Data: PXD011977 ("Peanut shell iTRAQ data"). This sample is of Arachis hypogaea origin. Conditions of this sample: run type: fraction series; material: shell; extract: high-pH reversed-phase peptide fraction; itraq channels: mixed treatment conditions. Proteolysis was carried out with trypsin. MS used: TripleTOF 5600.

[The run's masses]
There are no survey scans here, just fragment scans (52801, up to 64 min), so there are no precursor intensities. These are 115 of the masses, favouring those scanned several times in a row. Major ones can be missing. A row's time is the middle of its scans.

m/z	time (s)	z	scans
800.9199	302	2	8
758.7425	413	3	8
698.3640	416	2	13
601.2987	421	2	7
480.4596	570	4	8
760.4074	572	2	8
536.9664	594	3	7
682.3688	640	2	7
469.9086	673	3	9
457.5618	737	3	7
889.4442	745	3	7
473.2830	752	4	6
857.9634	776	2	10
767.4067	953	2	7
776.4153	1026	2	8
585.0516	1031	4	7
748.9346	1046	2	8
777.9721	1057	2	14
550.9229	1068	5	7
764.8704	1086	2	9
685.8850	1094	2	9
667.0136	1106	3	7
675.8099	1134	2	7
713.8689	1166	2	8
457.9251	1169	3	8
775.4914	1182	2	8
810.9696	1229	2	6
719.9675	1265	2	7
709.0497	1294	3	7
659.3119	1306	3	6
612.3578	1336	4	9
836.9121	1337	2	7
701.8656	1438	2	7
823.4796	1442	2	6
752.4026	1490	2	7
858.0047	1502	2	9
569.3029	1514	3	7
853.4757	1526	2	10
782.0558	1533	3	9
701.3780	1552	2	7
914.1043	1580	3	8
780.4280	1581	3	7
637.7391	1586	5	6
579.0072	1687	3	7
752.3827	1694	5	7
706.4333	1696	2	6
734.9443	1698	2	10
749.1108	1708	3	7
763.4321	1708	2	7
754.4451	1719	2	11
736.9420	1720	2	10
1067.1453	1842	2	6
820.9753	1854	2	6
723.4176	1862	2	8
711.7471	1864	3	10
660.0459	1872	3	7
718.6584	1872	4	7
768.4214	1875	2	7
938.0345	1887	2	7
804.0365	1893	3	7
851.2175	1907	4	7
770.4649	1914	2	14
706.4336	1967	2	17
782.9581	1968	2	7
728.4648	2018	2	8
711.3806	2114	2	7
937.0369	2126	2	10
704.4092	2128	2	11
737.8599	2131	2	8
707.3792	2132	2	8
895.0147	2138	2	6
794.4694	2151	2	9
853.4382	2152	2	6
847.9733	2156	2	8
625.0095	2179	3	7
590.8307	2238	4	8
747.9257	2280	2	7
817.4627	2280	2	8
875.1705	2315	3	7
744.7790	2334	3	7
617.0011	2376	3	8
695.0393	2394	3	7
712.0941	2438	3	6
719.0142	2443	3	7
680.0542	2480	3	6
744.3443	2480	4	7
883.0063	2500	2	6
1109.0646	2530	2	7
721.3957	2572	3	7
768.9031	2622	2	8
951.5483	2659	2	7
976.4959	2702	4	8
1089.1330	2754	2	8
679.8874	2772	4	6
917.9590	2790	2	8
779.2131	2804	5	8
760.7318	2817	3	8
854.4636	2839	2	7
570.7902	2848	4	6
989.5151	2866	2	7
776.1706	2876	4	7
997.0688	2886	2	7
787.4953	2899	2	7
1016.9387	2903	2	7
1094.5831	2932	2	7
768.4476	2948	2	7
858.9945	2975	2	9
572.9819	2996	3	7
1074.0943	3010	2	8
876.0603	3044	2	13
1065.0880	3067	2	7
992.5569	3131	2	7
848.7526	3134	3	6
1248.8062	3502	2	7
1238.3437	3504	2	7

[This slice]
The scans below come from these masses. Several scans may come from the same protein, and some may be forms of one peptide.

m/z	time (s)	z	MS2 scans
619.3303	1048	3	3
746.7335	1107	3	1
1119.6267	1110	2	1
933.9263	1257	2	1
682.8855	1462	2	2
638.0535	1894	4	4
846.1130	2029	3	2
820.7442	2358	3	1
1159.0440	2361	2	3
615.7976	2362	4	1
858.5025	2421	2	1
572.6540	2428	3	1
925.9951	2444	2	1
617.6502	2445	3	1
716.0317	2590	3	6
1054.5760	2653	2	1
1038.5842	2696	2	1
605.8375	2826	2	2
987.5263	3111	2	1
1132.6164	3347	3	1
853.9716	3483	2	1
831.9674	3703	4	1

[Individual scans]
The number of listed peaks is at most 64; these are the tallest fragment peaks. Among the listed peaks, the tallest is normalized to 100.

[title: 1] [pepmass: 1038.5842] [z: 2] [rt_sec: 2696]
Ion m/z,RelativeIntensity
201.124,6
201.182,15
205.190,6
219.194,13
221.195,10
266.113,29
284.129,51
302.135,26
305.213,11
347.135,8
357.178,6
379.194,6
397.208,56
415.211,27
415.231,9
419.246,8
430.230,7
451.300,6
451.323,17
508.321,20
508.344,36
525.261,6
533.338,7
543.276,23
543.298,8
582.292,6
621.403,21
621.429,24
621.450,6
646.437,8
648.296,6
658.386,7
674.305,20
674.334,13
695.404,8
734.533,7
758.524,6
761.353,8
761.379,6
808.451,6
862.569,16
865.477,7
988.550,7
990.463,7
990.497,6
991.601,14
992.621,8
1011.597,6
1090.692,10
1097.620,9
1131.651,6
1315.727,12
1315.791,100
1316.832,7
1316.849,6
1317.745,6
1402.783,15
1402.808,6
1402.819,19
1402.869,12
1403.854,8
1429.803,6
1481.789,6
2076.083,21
Best hit: (ac)-ATSLQMSPQVEQILGK(itraq8)
Conf.: confident, 99%
Ion assignments:
m/z 1315.791: y9
m/z 397.208: b4-H2O
m/z 284.129: b3-H2O
m/z 508.344: y2
m/z 415.211: b4
m/z 302.135: b3
m/z 621.429: y3
m/z 543.276: b5
m/z 674.305: b6
m/z 1402.819: y10
m/z 451.323: y1
m/z 862.569: y5
m/z 991.601: y6
m/z 305.213: cleaved tag
m/z 1090.692: y7
m/z 761.353: b7
m/z 658.386: y9++
m/z 430.230: internal TSLQ
m/z 525.261: b5-H2O
m/z 582.292: internal PQVEQ
m/z 201.124: internal SL
m/z 357.178: internal QVE

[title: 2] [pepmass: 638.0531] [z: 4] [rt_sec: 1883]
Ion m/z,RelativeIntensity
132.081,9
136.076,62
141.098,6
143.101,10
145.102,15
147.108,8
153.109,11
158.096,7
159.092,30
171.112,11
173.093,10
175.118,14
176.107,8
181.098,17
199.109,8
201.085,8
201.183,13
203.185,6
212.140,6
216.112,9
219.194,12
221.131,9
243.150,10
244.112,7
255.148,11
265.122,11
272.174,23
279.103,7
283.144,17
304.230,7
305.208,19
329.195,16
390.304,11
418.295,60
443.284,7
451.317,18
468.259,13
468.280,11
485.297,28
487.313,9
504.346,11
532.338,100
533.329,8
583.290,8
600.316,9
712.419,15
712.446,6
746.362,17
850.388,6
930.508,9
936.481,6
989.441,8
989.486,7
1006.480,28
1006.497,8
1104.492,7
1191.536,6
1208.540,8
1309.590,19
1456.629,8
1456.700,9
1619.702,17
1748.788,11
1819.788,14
Best hit: (itraq8)-LNPTAEYFTSDGWYDGRPR
Conf.: confident, 99%
Ion assignments:
m/z 532.338: b2
m/z 136.076: Imm-Y
m/z 418.295: b1
m/z 159.092: Imm-W
m/z 1006.480: y8
m/z 485.297: y4
m/z 272.174: y2
m/z 1309.590: y11
m/z 746.362: y6-NH3
m/z 1619.702: y13
m/z 181.098: internal PT-H2O
m/z 712.419: b4-H2O
m/z 1819.788: y15
m/z 175.118: y1
m/z 468.259: y4-NH3
m/z 504.346: a2
m/z 171.112: internal PT-CO
m/z 255.148: y2-NH3
m/z 390.304: a1
m/z 1748.788: y14
m/z 173.093: internal TA
m/z 243.150: y4++
m/z 600.316: y5
m/z 930.508: b6
m/z 1208.540: y10
m/z 199.109: internal PT
m/z 989.441: y8-NH3
m/z 583.290: y5-NH3
m/z 201.085: internal AE
m/z 1104.492: y9-NH3
m/z 1191.536: y10-NH3

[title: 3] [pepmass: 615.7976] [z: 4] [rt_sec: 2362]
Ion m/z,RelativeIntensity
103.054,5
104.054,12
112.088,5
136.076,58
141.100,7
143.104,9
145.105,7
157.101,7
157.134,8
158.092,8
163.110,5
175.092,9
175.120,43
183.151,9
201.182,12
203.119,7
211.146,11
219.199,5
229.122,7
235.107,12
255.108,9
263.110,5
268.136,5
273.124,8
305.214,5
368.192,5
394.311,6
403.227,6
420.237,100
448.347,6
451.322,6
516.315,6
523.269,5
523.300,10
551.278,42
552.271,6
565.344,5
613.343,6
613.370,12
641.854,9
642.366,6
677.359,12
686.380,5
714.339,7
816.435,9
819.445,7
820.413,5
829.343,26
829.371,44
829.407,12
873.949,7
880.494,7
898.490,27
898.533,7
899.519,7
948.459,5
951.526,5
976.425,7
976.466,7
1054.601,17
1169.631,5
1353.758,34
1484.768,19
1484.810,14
Best hit: (itraq8)-DMYDFMALDRPSTPLIDR
Conf.: confident, 99%
Ion assignments:
m/z 420.237: b1
m/z 136.076: Imm-Y
m/z 829.371: b4
m/z 175.120: y1
m/z 551.278: b2
m/z 1353.758: y12
m/z 898.490: y8
m/z 1484.768: y13
m/z 1054.601: y9
m/z 104.054: Imm-M
m/z 613.370: y5
m/z 211.146: internal PL
m/z 641.854: y11++
m/z 183.151: internal PL-CO
m/z 816.435: y14++
m/z 158.092: y1-NH3
m/z 273.124: y2-NH3
m/z 714.339: b3
m/z 976.425: b5
m/z 880.494: y8-H2O
m/z 873.949: y15++
m/z 516.315: y4
m/z 403.227: y3
m/z 305.214: cleaved tag
m/z 1169.631: y10
m/z 112.088: Imm-R-NH3

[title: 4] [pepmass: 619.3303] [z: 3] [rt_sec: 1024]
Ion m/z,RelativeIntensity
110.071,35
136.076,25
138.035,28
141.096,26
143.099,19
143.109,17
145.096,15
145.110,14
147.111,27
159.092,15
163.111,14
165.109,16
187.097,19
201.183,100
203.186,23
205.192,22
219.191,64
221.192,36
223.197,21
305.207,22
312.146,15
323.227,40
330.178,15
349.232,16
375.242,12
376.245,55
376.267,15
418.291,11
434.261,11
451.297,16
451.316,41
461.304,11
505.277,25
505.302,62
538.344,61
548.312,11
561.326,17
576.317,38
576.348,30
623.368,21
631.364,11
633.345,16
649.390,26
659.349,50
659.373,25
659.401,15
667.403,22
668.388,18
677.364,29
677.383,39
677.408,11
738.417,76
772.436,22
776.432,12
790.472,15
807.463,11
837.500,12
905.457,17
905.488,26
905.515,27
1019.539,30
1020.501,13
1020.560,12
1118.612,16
Best hit: (itraq8)-AEATIDNVAESK(itraq8)
Conf.: confident, 99%
Ion assignments:
m/z 738.417: y4
m/z 505.302: b2
m/z 538.344: y2
m/z 376.245: b1
m/z 451.316: y1
m/z 677.383: b4
m/z 1019.539: b7
m/z 905.488: b6
m/z 649.390: y3-H2O
m/z 659.373: b4-H2O
m/z 667.403: y3
m/z 772.436: b5-H2O
m/z 1118.612: b8
m/z 790.472: b5
m/z 837.500: y5

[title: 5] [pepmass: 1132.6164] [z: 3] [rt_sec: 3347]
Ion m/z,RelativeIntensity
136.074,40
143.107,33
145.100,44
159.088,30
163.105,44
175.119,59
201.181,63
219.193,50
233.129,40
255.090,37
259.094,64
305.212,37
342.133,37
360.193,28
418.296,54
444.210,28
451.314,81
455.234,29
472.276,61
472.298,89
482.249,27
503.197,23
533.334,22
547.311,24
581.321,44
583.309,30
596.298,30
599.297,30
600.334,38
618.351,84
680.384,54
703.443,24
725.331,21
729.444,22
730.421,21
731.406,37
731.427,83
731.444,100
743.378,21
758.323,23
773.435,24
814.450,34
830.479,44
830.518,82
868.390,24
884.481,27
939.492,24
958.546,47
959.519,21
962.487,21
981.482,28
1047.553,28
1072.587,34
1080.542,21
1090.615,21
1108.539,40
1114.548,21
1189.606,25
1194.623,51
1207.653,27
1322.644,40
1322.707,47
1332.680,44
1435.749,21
Best hit: (itraq8)-NQALVQMQDVASAVNSLQFYANVQPSIR
Conf.: probable, 90%
Ion assignments:
m/z 618.351: b3
m/z 731.427: b4
m/z 830.518: b5
m/z 472.276: y4
m/z 175.119: y1
m/z 1194.623: y10
m/z 958.546: b6
m/z 1322.707: y11
m/z 1332.680: b9
m/z 136.074: Imm-Y
m/z 600.334: b3-H2O
m/z 305.212: cleaved tag
m/z 1072.587: b7-NH3
m/z 583.309: y5-NH3
m/z 1047.553: y9
m/z 884.481: y8
m/z 547.311: b2
m/z 1435.749: y12

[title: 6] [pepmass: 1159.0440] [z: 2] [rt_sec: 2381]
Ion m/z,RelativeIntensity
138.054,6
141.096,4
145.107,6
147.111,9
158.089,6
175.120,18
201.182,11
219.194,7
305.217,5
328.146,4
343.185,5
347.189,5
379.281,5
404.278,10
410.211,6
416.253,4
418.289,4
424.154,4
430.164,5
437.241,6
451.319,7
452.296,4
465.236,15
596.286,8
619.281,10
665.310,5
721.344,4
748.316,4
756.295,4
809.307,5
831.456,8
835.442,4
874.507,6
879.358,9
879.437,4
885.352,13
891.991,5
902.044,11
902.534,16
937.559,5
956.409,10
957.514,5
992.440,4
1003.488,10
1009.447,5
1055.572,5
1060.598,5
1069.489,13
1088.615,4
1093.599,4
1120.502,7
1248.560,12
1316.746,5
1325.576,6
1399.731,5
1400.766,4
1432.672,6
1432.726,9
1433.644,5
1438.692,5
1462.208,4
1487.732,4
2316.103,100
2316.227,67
Best hit: (itraq8)-C(cam)MC(cam)EALQQIMENQSDR
Conf.: confident, 99%
Ion assignments:
m/z 175.120: y1
m/z 465.236: b1
m/z 885.352: b4
m/z 1069.489: b6
m/z 1248.560: y10
m/z 619.281: y5
m/z 956.409: b5
m/z 879.358: y7
m/z 596.286: b2
m/z 1120.502: y9
m/z 1325.576: b8
m/z 437.241: a1
m/z 1432.672: y12
m/z 1438.692: b9
m/z 748.316: y6
m/z 992.440: y8

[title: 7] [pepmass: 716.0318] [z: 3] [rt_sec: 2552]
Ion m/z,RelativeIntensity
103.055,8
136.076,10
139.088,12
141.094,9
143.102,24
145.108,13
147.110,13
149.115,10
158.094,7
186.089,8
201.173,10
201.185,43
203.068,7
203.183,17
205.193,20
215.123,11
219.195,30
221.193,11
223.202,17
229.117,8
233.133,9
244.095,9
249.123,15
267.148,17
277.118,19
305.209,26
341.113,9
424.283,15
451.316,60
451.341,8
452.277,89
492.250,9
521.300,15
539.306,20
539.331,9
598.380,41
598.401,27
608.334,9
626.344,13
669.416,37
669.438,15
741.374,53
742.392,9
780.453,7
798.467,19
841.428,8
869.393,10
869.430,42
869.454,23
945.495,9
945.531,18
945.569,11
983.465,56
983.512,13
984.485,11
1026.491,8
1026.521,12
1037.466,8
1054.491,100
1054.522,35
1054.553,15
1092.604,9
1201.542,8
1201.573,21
Best hit: (itraq8)-FSSDQNAFFEAFK(itraq8)
Conf.: confident, 99%
Ion assignments:
m/z 452.277: b1
m/z 451.316: y1
m/z 983.465: b6
m/z 741.374: b4
m/z 869.430: b5
m/z 598.380: y2
m/z 669.416: y3
m/z 1054.522: b7
m/z 305.209: cleaved tag
m/z 1201.573: b8
m/z 539.306: b2
m/z 277.118: internal FE
m/z 798.467: y4
m/z 945.531: y5
m/z 424.283: a1
m/z 521.300: b2-H2O
m/z 249.123: internal FE-CO
m/z 626.344: b3
m/z 608.334: b3-H2O
m/z 1092.604: y6
m/z 1037.466: b7-NH3
m/z 841.428: a5
m/z 780.453: y4-H2O

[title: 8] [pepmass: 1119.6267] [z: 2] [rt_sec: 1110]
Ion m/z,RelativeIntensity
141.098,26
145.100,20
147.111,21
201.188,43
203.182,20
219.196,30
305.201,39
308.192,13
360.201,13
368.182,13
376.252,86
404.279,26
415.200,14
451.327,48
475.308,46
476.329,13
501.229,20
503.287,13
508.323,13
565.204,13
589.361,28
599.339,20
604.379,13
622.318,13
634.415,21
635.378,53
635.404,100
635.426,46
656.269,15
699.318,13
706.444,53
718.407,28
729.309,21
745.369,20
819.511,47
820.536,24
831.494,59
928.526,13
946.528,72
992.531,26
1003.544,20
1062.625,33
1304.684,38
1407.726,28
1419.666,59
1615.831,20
Best hit: (itraq8)-AVNELDTEQDLAPSK(itraq8)
Conf.: confident, 99%
Ion assignments:
m/z 635.404: y3
m/z 376.252: b1
m/z 946.528: b6
m/z 1419.666: b10
m/z 831.494: b5
m/z 706.444: y4
m/z 451.327: y1
m/z 819.511: y5
m/z 1304.684: b9
m/z 1062.625: y7
m/z 718.407: b4
m/z 1407.726: y10
m/z 589.361: b3
m/z 928.526: b6-H2O

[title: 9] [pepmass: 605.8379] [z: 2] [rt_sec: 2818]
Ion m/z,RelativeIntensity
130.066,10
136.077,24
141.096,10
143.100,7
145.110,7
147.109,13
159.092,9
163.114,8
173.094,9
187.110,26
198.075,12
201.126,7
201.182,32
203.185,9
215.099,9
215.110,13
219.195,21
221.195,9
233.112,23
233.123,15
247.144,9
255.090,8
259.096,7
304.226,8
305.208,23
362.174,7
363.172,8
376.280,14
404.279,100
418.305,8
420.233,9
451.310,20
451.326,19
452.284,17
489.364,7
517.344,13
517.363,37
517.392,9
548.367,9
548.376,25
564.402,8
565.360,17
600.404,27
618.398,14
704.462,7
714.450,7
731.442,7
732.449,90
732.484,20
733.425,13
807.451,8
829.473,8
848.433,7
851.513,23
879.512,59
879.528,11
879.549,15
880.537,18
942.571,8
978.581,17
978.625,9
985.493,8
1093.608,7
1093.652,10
Best hit: (itraq8)-VLTNFVDV
Conf.: confident, 99%
Ion assignments:
m/z 404.279: b1
m/z 732.449: b4
m/z 517.363: b2
m/z 600.404: b3-H2O
m/z 233.112: y2
m/z 978.581: b6
m/z 376.280: a1
m/z 879.528: b5
m/z 215.099: y2-H2O
m/z 714.450: b4-H2O
m/z 489.364: a2
m/z 1093.608: b7
m/z 704.462: a4

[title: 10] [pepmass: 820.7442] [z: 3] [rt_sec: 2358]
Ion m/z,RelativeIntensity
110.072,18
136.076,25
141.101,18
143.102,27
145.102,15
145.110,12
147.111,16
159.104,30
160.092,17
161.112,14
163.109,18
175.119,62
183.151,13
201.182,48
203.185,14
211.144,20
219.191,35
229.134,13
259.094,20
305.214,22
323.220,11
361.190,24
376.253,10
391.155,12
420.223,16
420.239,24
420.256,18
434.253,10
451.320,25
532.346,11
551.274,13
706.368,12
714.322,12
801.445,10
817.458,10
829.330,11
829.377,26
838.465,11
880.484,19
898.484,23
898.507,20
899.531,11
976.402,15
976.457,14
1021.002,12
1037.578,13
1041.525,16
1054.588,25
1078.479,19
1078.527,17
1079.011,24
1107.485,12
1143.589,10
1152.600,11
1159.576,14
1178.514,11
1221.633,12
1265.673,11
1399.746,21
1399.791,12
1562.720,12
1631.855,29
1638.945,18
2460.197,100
Same neutral mass as scan 3, in a different charge state and at about the same time. The peaks in common include that scan's b1, b2, b4, y1, y8 and y9.
Best hit: (itraq8)-DMYDFMALDRPSTPLIDR
Conf.: confident, 99%
Ion assignments:
m/z 175.119: y1
m/z 1631.855: y14
m/z 829.377: b4
m/z 1054.588: y9
m/z 136.076: Imm-Y
m/z 420.239: b1
m/z 305.214: cleaved tag
m/z 898.507: y8
m/z 880.484: y8-H2O
m/z 976.457: b5
m/z 1037.578: y9-NH3
m/z 551.274: b2
m/z 1562.720: b10
m/z 1021.002: y17++
m/z 1107.485: b6
m/z 1265.673: y11-NH3
m/z 1152.600: y10-NH3
m/z 1178.514: b7
m/z 801.445: y7

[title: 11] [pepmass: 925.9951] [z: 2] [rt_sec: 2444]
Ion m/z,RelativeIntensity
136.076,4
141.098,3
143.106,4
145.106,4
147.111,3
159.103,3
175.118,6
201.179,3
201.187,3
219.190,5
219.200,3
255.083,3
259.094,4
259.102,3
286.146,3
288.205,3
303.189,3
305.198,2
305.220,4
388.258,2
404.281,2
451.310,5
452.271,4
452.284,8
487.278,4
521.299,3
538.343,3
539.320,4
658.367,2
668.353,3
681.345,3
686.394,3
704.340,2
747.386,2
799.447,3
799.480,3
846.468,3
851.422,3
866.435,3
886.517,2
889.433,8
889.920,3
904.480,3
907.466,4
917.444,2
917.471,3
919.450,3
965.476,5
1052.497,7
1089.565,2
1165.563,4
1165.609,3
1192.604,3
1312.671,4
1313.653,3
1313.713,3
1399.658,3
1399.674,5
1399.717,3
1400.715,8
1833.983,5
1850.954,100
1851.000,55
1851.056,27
Best hit: (itraq8)-FSFLSNYSNAIQR
Conf.: confident, 98%
Ion assignments:
m/z 452.284: b1
m/z 1052.497: y9
m/z 175.118: y1
m/z 965.476: y8
m/z 1312.671: y11
m/z 539.320: b2
m/z 136.076: Imm-Y
m/z 286.146: y2-NH3
m/z 799.480: b4
m/z 1165.609: y10
m/z 917.471: prec-NH3++
m/z 1399.717: y12
m/z 521.299: b2-H2O
m/z 851.422: y7
m/z 686.394: b3
m/z 886.517: b5

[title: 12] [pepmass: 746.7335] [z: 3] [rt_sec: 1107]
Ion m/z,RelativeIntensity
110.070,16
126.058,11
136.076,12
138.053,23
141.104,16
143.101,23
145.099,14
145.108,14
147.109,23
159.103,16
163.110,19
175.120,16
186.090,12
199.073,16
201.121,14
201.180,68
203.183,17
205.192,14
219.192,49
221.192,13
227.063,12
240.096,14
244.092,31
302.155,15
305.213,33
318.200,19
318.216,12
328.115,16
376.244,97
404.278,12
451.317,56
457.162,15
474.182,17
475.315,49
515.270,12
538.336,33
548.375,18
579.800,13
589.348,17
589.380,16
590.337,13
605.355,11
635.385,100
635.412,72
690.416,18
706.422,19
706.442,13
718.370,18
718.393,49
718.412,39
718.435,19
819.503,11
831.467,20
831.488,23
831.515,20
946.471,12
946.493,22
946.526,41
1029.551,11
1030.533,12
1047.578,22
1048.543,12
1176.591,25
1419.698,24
The same neutral mass as scan 8, in a different charge state and at about the same time. The peaks in common include that scan's b1, b4, b5, b6, y1, y3 and y4.
Best hit: (itraq8)-AVNELDTEQDLAPSK(itraq8)
Conf.: confident, 99%
Ion assignments:
m/z 376.244: b1
m/z 635.412: y3
m/z 451.317: y1
m/z 475.315: b2
m/z 946.526: b6
m/z 718.412: b4
m/z 305.213: cleaved tag
m/z 1176.591: b8
m/z 1419.698: b10
m/z 831.488: b5
m/z 1047.578: b7
m/z 318.200: y3++
m/z 474.182: internal DTEQ
m/z 706.442: y4
m/z 1030.533: b7-NH3
m/z 1029.551: b7-H2O

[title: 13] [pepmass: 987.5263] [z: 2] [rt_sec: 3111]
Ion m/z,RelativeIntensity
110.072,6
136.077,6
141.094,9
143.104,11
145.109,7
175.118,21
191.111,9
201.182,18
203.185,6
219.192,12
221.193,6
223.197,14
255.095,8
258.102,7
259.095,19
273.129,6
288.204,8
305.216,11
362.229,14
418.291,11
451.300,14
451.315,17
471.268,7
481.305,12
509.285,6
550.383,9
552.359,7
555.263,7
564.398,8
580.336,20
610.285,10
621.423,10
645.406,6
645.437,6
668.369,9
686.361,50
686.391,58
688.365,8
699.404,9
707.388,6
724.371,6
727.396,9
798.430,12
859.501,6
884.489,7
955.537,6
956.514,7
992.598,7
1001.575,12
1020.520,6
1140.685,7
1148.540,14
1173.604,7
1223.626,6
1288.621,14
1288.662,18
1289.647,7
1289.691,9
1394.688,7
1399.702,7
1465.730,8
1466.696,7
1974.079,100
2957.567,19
Best hit: (itraq8)-GFAFVEFADPSVLDR
Conf.: confident, 99%
Ion assignments:
m/z 686.391: y6
m/z 175.118: y1
m/z 580.336: b3
m/z 1288.662: b9
m/z 362.229: b1
m/z 1148.540: y10
m/z 481.305: a2
m/z 727.396: b4
m/z 668.369: y6-H2O
m/z 699.404: a4
m/z 1465.730: y13
m/z 1173.604: b8
m/z 1394.688: y12
m/z 955.537: b6
m/z 724.371: y13-H2O++

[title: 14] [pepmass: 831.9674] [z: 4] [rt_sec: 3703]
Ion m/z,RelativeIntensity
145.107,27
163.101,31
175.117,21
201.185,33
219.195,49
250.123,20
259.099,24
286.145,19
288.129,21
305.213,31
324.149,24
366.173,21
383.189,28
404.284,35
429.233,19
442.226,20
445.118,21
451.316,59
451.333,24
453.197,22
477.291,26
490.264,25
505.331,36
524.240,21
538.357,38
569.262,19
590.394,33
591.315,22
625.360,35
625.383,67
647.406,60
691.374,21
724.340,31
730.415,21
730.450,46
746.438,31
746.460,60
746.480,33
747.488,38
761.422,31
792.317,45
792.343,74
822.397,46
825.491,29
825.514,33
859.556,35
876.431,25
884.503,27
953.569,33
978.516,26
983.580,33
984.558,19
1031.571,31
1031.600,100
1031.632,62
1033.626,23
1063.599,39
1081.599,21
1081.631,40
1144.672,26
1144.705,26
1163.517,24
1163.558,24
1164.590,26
Best hit: (itraq8)-TAIGVLGDLADTLGSNAGSLIQQSLSSK(itraq8)
Conf.: probable, 90%
Ion assignments:
m/z 1031.600: b8
m/z 625.383: y3
m/z 647.406: b4
m/z 451.316: y1
m/z 1081.631: y7
m/z 1063.599: y7-H2O
m/z 538.357: y2
m/z 859.556: b6
m/z 746.480: b5
m/z 953.569: y6
m/z 305.213: cleaved tag
m/z 825.491: y5
m/z 1144.672: b9
m/z 477.291: b2

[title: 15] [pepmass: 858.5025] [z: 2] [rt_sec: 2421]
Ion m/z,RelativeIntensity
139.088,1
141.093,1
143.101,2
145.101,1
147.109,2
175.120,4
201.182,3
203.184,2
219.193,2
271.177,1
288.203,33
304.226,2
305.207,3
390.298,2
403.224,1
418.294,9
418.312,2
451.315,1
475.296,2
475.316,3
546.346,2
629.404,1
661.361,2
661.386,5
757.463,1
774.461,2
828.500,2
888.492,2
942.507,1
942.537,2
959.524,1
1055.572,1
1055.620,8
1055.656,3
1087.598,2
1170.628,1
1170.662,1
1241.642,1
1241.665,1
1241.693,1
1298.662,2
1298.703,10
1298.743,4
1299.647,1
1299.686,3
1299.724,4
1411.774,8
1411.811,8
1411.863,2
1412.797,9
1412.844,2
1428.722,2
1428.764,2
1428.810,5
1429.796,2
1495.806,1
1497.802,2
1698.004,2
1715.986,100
Best hit: (itraq8)-LGADLNAQLLDIR
Conf.: confident, 99%
Ion assignments:
m/z 1715.986: prec
m/z 288.203: y2
m/z 1298.703: y12
m/z 418.294: b1
m/z 1055.620: y9
m/z 1411.774: b11-NH3
m/z 1428.810: b11
m/z 661.386: b4
m/z 175.120: y1
m/z 475.316: b2
m/z 390.298: a1
m/z 1087.598: b8
m/z 888.492: b6
m/z 546.346: b3
m/z 774.461: b5
m/z 942.537: y8
m/z 828.500: y7
m/z 403.224: y3
m/z 629.404: y5
m/z 1241.693: y11
m/z 942.507: b7-NH3
m/z 271.177: y2-NH3
m/z 757.463: y6
m/z 1170.662: y10

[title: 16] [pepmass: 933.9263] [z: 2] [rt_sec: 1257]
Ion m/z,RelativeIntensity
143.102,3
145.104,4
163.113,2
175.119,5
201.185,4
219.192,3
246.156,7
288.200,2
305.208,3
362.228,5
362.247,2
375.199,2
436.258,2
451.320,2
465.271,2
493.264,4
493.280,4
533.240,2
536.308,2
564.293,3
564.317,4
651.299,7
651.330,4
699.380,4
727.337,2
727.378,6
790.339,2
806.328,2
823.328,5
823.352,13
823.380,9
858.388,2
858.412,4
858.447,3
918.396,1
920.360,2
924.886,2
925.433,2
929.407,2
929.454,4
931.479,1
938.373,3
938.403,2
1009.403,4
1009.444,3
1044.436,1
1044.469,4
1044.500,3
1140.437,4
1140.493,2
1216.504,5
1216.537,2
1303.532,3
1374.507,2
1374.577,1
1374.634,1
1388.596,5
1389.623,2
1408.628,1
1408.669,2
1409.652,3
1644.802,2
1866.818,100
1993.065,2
Best hit: (itraq8)-GMAYMAN(deam)GDFEEAR
Conf.: confident, 99%
Ion assignments:
m/z 1866.818: prec
m/z 823.352: y7
m/z 651.299: y5
m/z 246.156: y2
m/z 727.378: b4
m/z 362.228: b1
m/z 175.119: y1
m/z 493.280: b2
m/z 858.412: b5
m/z 1009.403: y9
m/z 564.317: b3
m/z 1044.469: b7
m/z 699.380: a4
m/z 929.454: b6
m/z 938.373: y8
m/z 1303.532: y11
m/z 536.308: a3
m/z 1216.537: b9
m/z 465.271: a2
m/z 375.199: y3
m/z 920.360: y8-H2O
m/z 806.328: y7-NH3
m/z 1374.577: y12

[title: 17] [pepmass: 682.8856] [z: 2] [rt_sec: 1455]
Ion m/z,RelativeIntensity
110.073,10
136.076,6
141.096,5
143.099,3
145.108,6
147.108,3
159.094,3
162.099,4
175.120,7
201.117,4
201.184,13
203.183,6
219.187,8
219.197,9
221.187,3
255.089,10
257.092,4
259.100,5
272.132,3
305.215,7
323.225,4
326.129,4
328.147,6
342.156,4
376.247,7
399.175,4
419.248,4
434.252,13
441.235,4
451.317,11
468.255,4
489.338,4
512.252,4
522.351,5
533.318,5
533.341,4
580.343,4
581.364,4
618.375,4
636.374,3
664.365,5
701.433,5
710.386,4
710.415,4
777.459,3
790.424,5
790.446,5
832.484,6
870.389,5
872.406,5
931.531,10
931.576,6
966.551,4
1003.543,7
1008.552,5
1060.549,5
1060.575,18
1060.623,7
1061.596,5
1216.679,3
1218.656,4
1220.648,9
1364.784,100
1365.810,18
Best hit: (itraq8)-EVMLLSVNR
Conf.: probable, 90%
Ion assignments:
m/z 1364.784: prec
m/z 434.252: b1
m/z 931.531: y8
m/z 175.120: y1
m/z 305.215: cleaved tag
m/z 832.484: y7
m/z 533.318: b2
m/z 664.365: b3
m/z 701.433: y6
m/z 272.132: y2-NH3
m/z 777.459: b4
m/z 636.374: a3

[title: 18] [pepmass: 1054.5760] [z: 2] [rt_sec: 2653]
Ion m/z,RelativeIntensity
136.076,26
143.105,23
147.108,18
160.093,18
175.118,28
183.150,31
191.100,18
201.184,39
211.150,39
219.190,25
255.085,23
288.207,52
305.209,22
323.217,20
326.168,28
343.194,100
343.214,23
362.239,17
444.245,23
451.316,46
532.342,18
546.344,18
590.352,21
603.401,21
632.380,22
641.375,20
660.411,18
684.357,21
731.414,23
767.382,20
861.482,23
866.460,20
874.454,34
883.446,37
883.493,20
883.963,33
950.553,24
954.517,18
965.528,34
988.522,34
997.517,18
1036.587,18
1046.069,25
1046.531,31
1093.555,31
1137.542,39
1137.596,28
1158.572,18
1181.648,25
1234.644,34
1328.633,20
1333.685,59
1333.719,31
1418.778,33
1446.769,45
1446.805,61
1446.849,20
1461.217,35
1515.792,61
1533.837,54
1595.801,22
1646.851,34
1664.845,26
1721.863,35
Best hit: (itraq8)-GIDRDFEPVLSMTPLN
Conf.: confident, 99%
Ion assignments:
m/z 343.194: y3
m/z 1446.805: b10
m/z 1515.792: b11-H2O
m/z 1533.837: b11
m/z 883.446: b13++
m/z 874.454: b13-H2O++
m/z 1234.644: b8
m/z 1646.851: b12-H2O
m/z 988.522: b15++
m/z 1333.719: b9
m/z 326.168: y3-NH3
m/z 1137.596: b7
m/z 1664.845: b12
m/z 1046.069: prec-NH3++
m/z 861.482: b5
m/z 444.245: y4
m/z 590.352: b3
m/z 954.517: y9-NH3
m/z 362.239: b1

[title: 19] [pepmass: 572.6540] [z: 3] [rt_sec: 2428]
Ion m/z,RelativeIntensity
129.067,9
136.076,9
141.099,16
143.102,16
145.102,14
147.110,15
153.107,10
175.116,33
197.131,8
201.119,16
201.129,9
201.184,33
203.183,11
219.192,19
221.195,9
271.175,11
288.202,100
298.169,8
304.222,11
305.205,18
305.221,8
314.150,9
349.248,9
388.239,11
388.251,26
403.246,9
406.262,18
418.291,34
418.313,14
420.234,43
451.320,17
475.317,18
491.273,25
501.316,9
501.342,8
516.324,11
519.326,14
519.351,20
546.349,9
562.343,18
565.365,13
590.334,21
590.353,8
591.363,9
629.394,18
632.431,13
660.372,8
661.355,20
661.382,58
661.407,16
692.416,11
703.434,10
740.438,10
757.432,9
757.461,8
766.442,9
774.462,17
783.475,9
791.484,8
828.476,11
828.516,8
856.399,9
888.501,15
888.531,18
Same neutral mass as scan 15, in a different charge state and at about the same time. Shared peaks include that scan's b3, b4, b5, b6, y1, y2, y5 and y6.
Best hit: (itraq8)-LGADLNAQLLDIR
Conf.: confident, 99%
Ion assignments:
m/z 288.202: y2
m/z 661.382: b4
m/z 418.291: b1
m/z 175.116: y1
m/z 629.394: y5
m/z 475.317: b2
m/z 774.462: b5
m/z 888.501: b6
m/z 271.175: y2-NH3
m/z 828.476: y7
m/z 740.438: y6-NH3
m/z 546.349: b3
m/z 757.461: y6

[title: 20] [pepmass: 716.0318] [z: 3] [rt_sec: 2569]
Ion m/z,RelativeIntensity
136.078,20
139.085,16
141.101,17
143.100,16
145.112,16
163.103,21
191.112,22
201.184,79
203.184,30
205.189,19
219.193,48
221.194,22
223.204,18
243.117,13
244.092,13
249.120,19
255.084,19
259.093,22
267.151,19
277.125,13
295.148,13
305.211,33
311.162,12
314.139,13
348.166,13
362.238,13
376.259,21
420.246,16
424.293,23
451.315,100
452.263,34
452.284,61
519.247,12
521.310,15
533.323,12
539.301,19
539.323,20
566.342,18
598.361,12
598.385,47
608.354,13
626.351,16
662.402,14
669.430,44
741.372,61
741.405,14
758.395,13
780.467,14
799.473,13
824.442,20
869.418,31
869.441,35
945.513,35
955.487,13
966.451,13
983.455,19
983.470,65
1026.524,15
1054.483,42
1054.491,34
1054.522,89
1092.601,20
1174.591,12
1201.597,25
Same precursor as scan 7 and at about the same time. Shared peaks include that scan's b5, b6, b7, b8, y1, y2, y3 and y6.
Best hit: (itraq8)-FSSDQNAFFEAFK(itraq8)
Conf.: confident, 99%
Ion assignments:
m/z 451.315: y1
m/z 1054.522: b7
m/z 983.470: b6
m/z 452.284: b1
m/z 741.372: b4
m/z 598.385: y2
m/z 669.430: y3
m/z 869.441: b5
m/z 1201.597: b8
m/z 424.293: a1
m/z 539.323: b2
m/z 1092.601: y6
m/z 267.151: internal FF-CO
m/z 626.351: b3
m/z 1026.524: a7
m/z 521.310: b2-H2O
m/z 780.467: y4-H2O
m/z 244.092: internal DQ
m/z 295.148: internal FF
m/z 966.451: b6-NH3
m/z 955.487: a6
m/z 598.361: a3

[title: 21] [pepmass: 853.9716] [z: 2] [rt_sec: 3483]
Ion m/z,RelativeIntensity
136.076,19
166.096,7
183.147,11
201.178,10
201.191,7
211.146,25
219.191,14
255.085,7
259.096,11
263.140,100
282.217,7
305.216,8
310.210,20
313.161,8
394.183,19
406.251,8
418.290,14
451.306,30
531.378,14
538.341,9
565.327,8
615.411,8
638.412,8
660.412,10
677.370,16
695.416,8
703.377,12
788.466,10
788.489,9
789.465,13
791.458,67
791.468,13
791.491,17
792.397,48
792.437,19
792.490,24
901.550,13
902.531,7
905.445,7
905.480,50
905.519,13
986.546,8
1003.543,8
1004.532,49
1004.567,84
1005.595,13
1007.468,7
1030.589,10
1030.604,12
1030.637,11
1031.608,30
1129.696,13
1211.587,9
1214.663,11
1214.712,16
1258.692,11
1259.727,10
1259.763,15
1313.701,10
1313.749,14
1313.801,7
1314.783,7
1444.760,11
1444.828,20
Best hit: (itraq8)-TVGDDIVPLVMPF
Conf.: confident, 99%
Ion assignments:
m/z 263.140: y2
m/z 1004.567: b7
m/z 905.480: b6
m/z 792.397: b5
m/z 1444.828: b11
m/z 310.210: internal IVP
m/z 394.183: y3
m/z 1214.712: b9
m/z 677.370: b4
m/z 1313.749: b10
m/z 703.377: y6
m/z 986.546: b7-H2O

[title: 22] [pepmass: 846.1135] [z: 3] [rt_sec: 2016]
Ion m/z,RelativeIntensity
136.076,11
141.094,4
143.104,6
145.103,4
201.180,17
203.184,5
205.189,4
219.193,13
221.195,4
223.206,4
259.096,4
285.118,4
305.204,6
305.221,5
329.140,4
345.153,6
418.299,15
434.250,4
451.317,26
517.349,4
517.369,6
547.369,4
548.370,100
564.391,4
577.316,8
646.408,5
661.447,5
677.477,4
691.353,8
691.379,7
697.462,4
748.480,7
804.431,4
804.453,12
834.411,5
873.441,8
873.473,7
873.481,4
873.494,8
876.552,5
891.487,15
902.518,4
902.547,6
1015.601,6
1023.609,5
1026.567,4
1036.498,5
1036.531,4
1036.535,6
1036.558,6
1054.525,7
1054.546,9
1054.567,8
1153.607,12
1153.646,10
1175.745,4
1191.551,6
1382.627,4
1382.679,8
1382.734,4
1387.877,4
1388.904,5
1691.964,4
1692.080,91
Best hit: (itraq8)-GTNNLSYVGGDMFQSIPK(itraq8)
Conf.: confident, 99%
Ion assignments:
m/z 548.370: y2
m/z 451.317: y1
m/z 891.487: b6
m/z 1153.607: b8
m/z 804.453: b5
m/z 136.076: Imm-Y
m/z 1054.546: b7
m/z 1382.679: b11
m/z 577.316: b3
m/z 691.379: b4
m/z 748.480: y4
m/z 873.473: b6-H2O
m/z 1036.535: b7-H2O
m/z 661.447: y3
m/z 1023.609: y6
m/z 876.552: y5

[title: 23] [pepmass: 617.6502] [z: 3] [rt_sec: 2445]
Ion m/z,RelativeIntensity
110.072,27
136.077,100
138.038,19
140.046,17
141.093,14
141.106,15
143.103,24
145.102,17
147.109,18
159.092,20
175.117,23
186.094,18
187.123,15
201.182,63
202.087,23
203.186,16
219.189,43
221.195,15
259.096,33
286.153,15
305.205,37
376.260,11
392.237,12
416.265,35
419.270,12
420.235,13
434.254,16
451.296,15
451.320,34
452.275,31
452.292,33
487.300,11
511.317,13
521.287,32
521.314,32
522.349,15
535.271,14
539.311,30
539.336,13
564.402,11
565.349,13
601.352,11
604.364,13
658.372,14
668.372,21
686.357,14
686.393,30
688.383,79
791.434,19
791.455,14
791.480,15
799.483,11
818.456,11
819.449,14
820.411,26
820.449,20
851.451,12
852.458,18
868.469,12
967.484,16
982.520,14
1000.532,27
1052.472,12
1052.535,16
The same neutral mass as scan 11, at another charge and at about the same time. Shared peaks include that scan's b1, b2, b3, b4 and y1.
Best hit: (itraq8)-FSFLSNYSNAIQR
Conf.: confident, 99%
Ion assignments:
m/z 136.077: Imm-Y
m/z 688.383: y6
m/z 416.265: y3
m/z 521.314: b2-H2O
m/z 452.275: b1
m/z 539.311: b2
m/z 686.393: b3
m/z 1000.532: b6
m/z 175.117: y1
m/z 668.372: b3-H2O
m/z 1052.535: y9
m/z 286.153: y2-NH3
m/z 982.520: b6-H2O
m/z 511.317: a2
m/z 851.451: y7
m/z 799.483: b4
m/z 487.300: y4
m/z 601.352: y5

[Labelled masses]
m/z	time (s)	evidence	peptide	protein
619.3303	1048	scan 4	(itraq8)-AEATIDNVAESK(itraq8)	Rhodanese domain-containing protein (A0A445C1K3)
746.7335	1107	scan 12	(itraq8)-AVNELDTEQDLAPSK(itraq8)	peptidylprolyl isomerase (A0A445ARD4)
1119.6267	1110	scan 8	(itraq8)-AVNELDTEQDLAPSK(itraq8)	peptidylprolyl isomerase (A0A445ARD4)
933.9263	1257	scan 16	(itraq8)-GMAYMAN(deam)GDFEEAR	peptidylprolyl isomerase (A0A445ARD4)
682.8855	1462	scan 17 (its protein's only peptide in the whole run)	(itraq8)-EVMLLSVNR	SUI1 domain-containing protein (A0A445C052) (rests on one peptide)
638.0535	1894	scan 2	(itraq8)-LNPTAEYFTSDGWYDGRPR	1,4-alpha-glucan-branching enzyme 1, chloroplastic/amyloplastic (A0A445CQC8)
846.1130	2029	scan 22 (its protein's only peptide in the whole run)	(itraq8)-GTNNLSYVGGDMFQSIPK(itraq8)	isoflavone 7-O-methyltransferase (A0A444WNI1) (rests on one peptide)
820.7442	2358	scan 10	(itraq8)-DMYDFMALDRPSTPLIDR	1,4-alpha-glucan-branching enzyme 1, chloroplastic/amyloplastic (A0A445CQC8)
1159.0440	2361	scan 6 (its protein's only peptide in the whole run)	(itraq8)-C(cam)MC(cam)EALQQIMENQSDR	Conglutin-7 (Q6PSU2) (rests on one peptide)
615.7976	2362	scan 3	(itraq8)-DMYDFMALDRPSTPLIDR	1,4-alpha-glucan-branching enzyme 1, chloroplastic/amyloplastic (A0A445CQC8)
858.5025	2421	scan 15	(itraq8)-LGADLNAQLLDIR	Rhodanese domain-containing protein (A0A445C1K3)
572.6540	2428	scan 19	(itraq8)-LGADLNAQLLDIR	Rhodanese domain-containing protein (A0A445C1K3)
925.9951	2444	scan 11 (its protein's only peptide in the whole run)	(itraq8)-FSFLSNYSNAIQR	Succinate dehydrogenase subunit 6, mitochondrial (A0A444ZJ86) (rests on one peptide)
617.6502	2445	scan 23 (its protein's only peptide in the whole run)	(itraq8)-FSFLSNYSNAIQR	Succinate dehydrogenase subunit 6, mitochondrial (A0A444ZJ86) (rests on one peptide)
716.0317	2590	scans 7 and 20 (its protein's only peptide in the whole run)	(itraq8)-FSSDQNAFFEAFK(itraq8)	peroxidase (A0A445DIV1) (rests on one peptide)
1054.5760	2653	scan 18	(itraq8)-GIDRDFEPVLSMTPLN	Photosystem II D2 protein (A0A6B9V8M8)
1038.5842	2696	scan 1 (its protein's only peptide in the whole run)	(ac)-ATSLQMSPQVEQILGK(itraq8)	t-SNARE coiled-coil homology domain-containing protein (A0A445A0Y5) (rests on one peptide)
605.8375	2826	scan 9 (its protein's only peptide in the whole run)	(itraq8)-VLTNFVDV	Fe2OG dioxygenase domain-containing protein (A0A445ETD0) (rests on one peptide)
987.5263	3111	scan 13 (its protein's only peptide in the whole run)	(itraq8)-GFAFVEFADPSVLDR	Heterogeneous nuclear ribonucleoprotein (A0A444XQW6) (rests on one peptide)
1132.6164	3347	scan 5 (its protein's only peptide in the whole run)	(itraq8)-NQALVQMQDVASAVNSLQFYANVQPSIR	RRM domain-containing protein (A0A444XTG5) (rests on one peptide)
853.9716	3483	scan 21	(itraq8)-TVGDDIVPLVMPF	Importin N-terminal domain-containing protein (A0A444ZZX6)
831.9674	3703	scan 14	(itraq8)-TAIGVLGDLADTLGSNAGSLIQQSLSSK(itraq8)	a variant or close relative of Importin N-terminal domain-containing protein (A0A444ZZX6)

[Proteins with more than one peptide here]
- Scans 2, 3 and 10: 2 peptides of 1,4-alpha-glucan-branching enzyme 1, chloroplastic/amyloplastic (Ahy_A06g028110, A0A445CQC8). These scans cover residues 635-652 and 811-829 of its 896 residues.
- Scans 4, 15 and 19: 2 peptides of Rhodanese domain-containing protein (Ahy_A08g041076, A0A445C1K3). These scans cover residues 146-158 and 380-391 of its 432 residues.
- Scans 8, 12 and 16: 2 peptides of peptidylprolyl isomerase (Ahy_B01g053247, A0A445ARD4). These scans cover residues 23-37 and 532-545 of its 663 residues.
- Scans 14 and 21: 2 peptides of Importin N-terminal domain-containing protein (Ahy_B03g064605, A0A444ZZX6) or of its close relatives.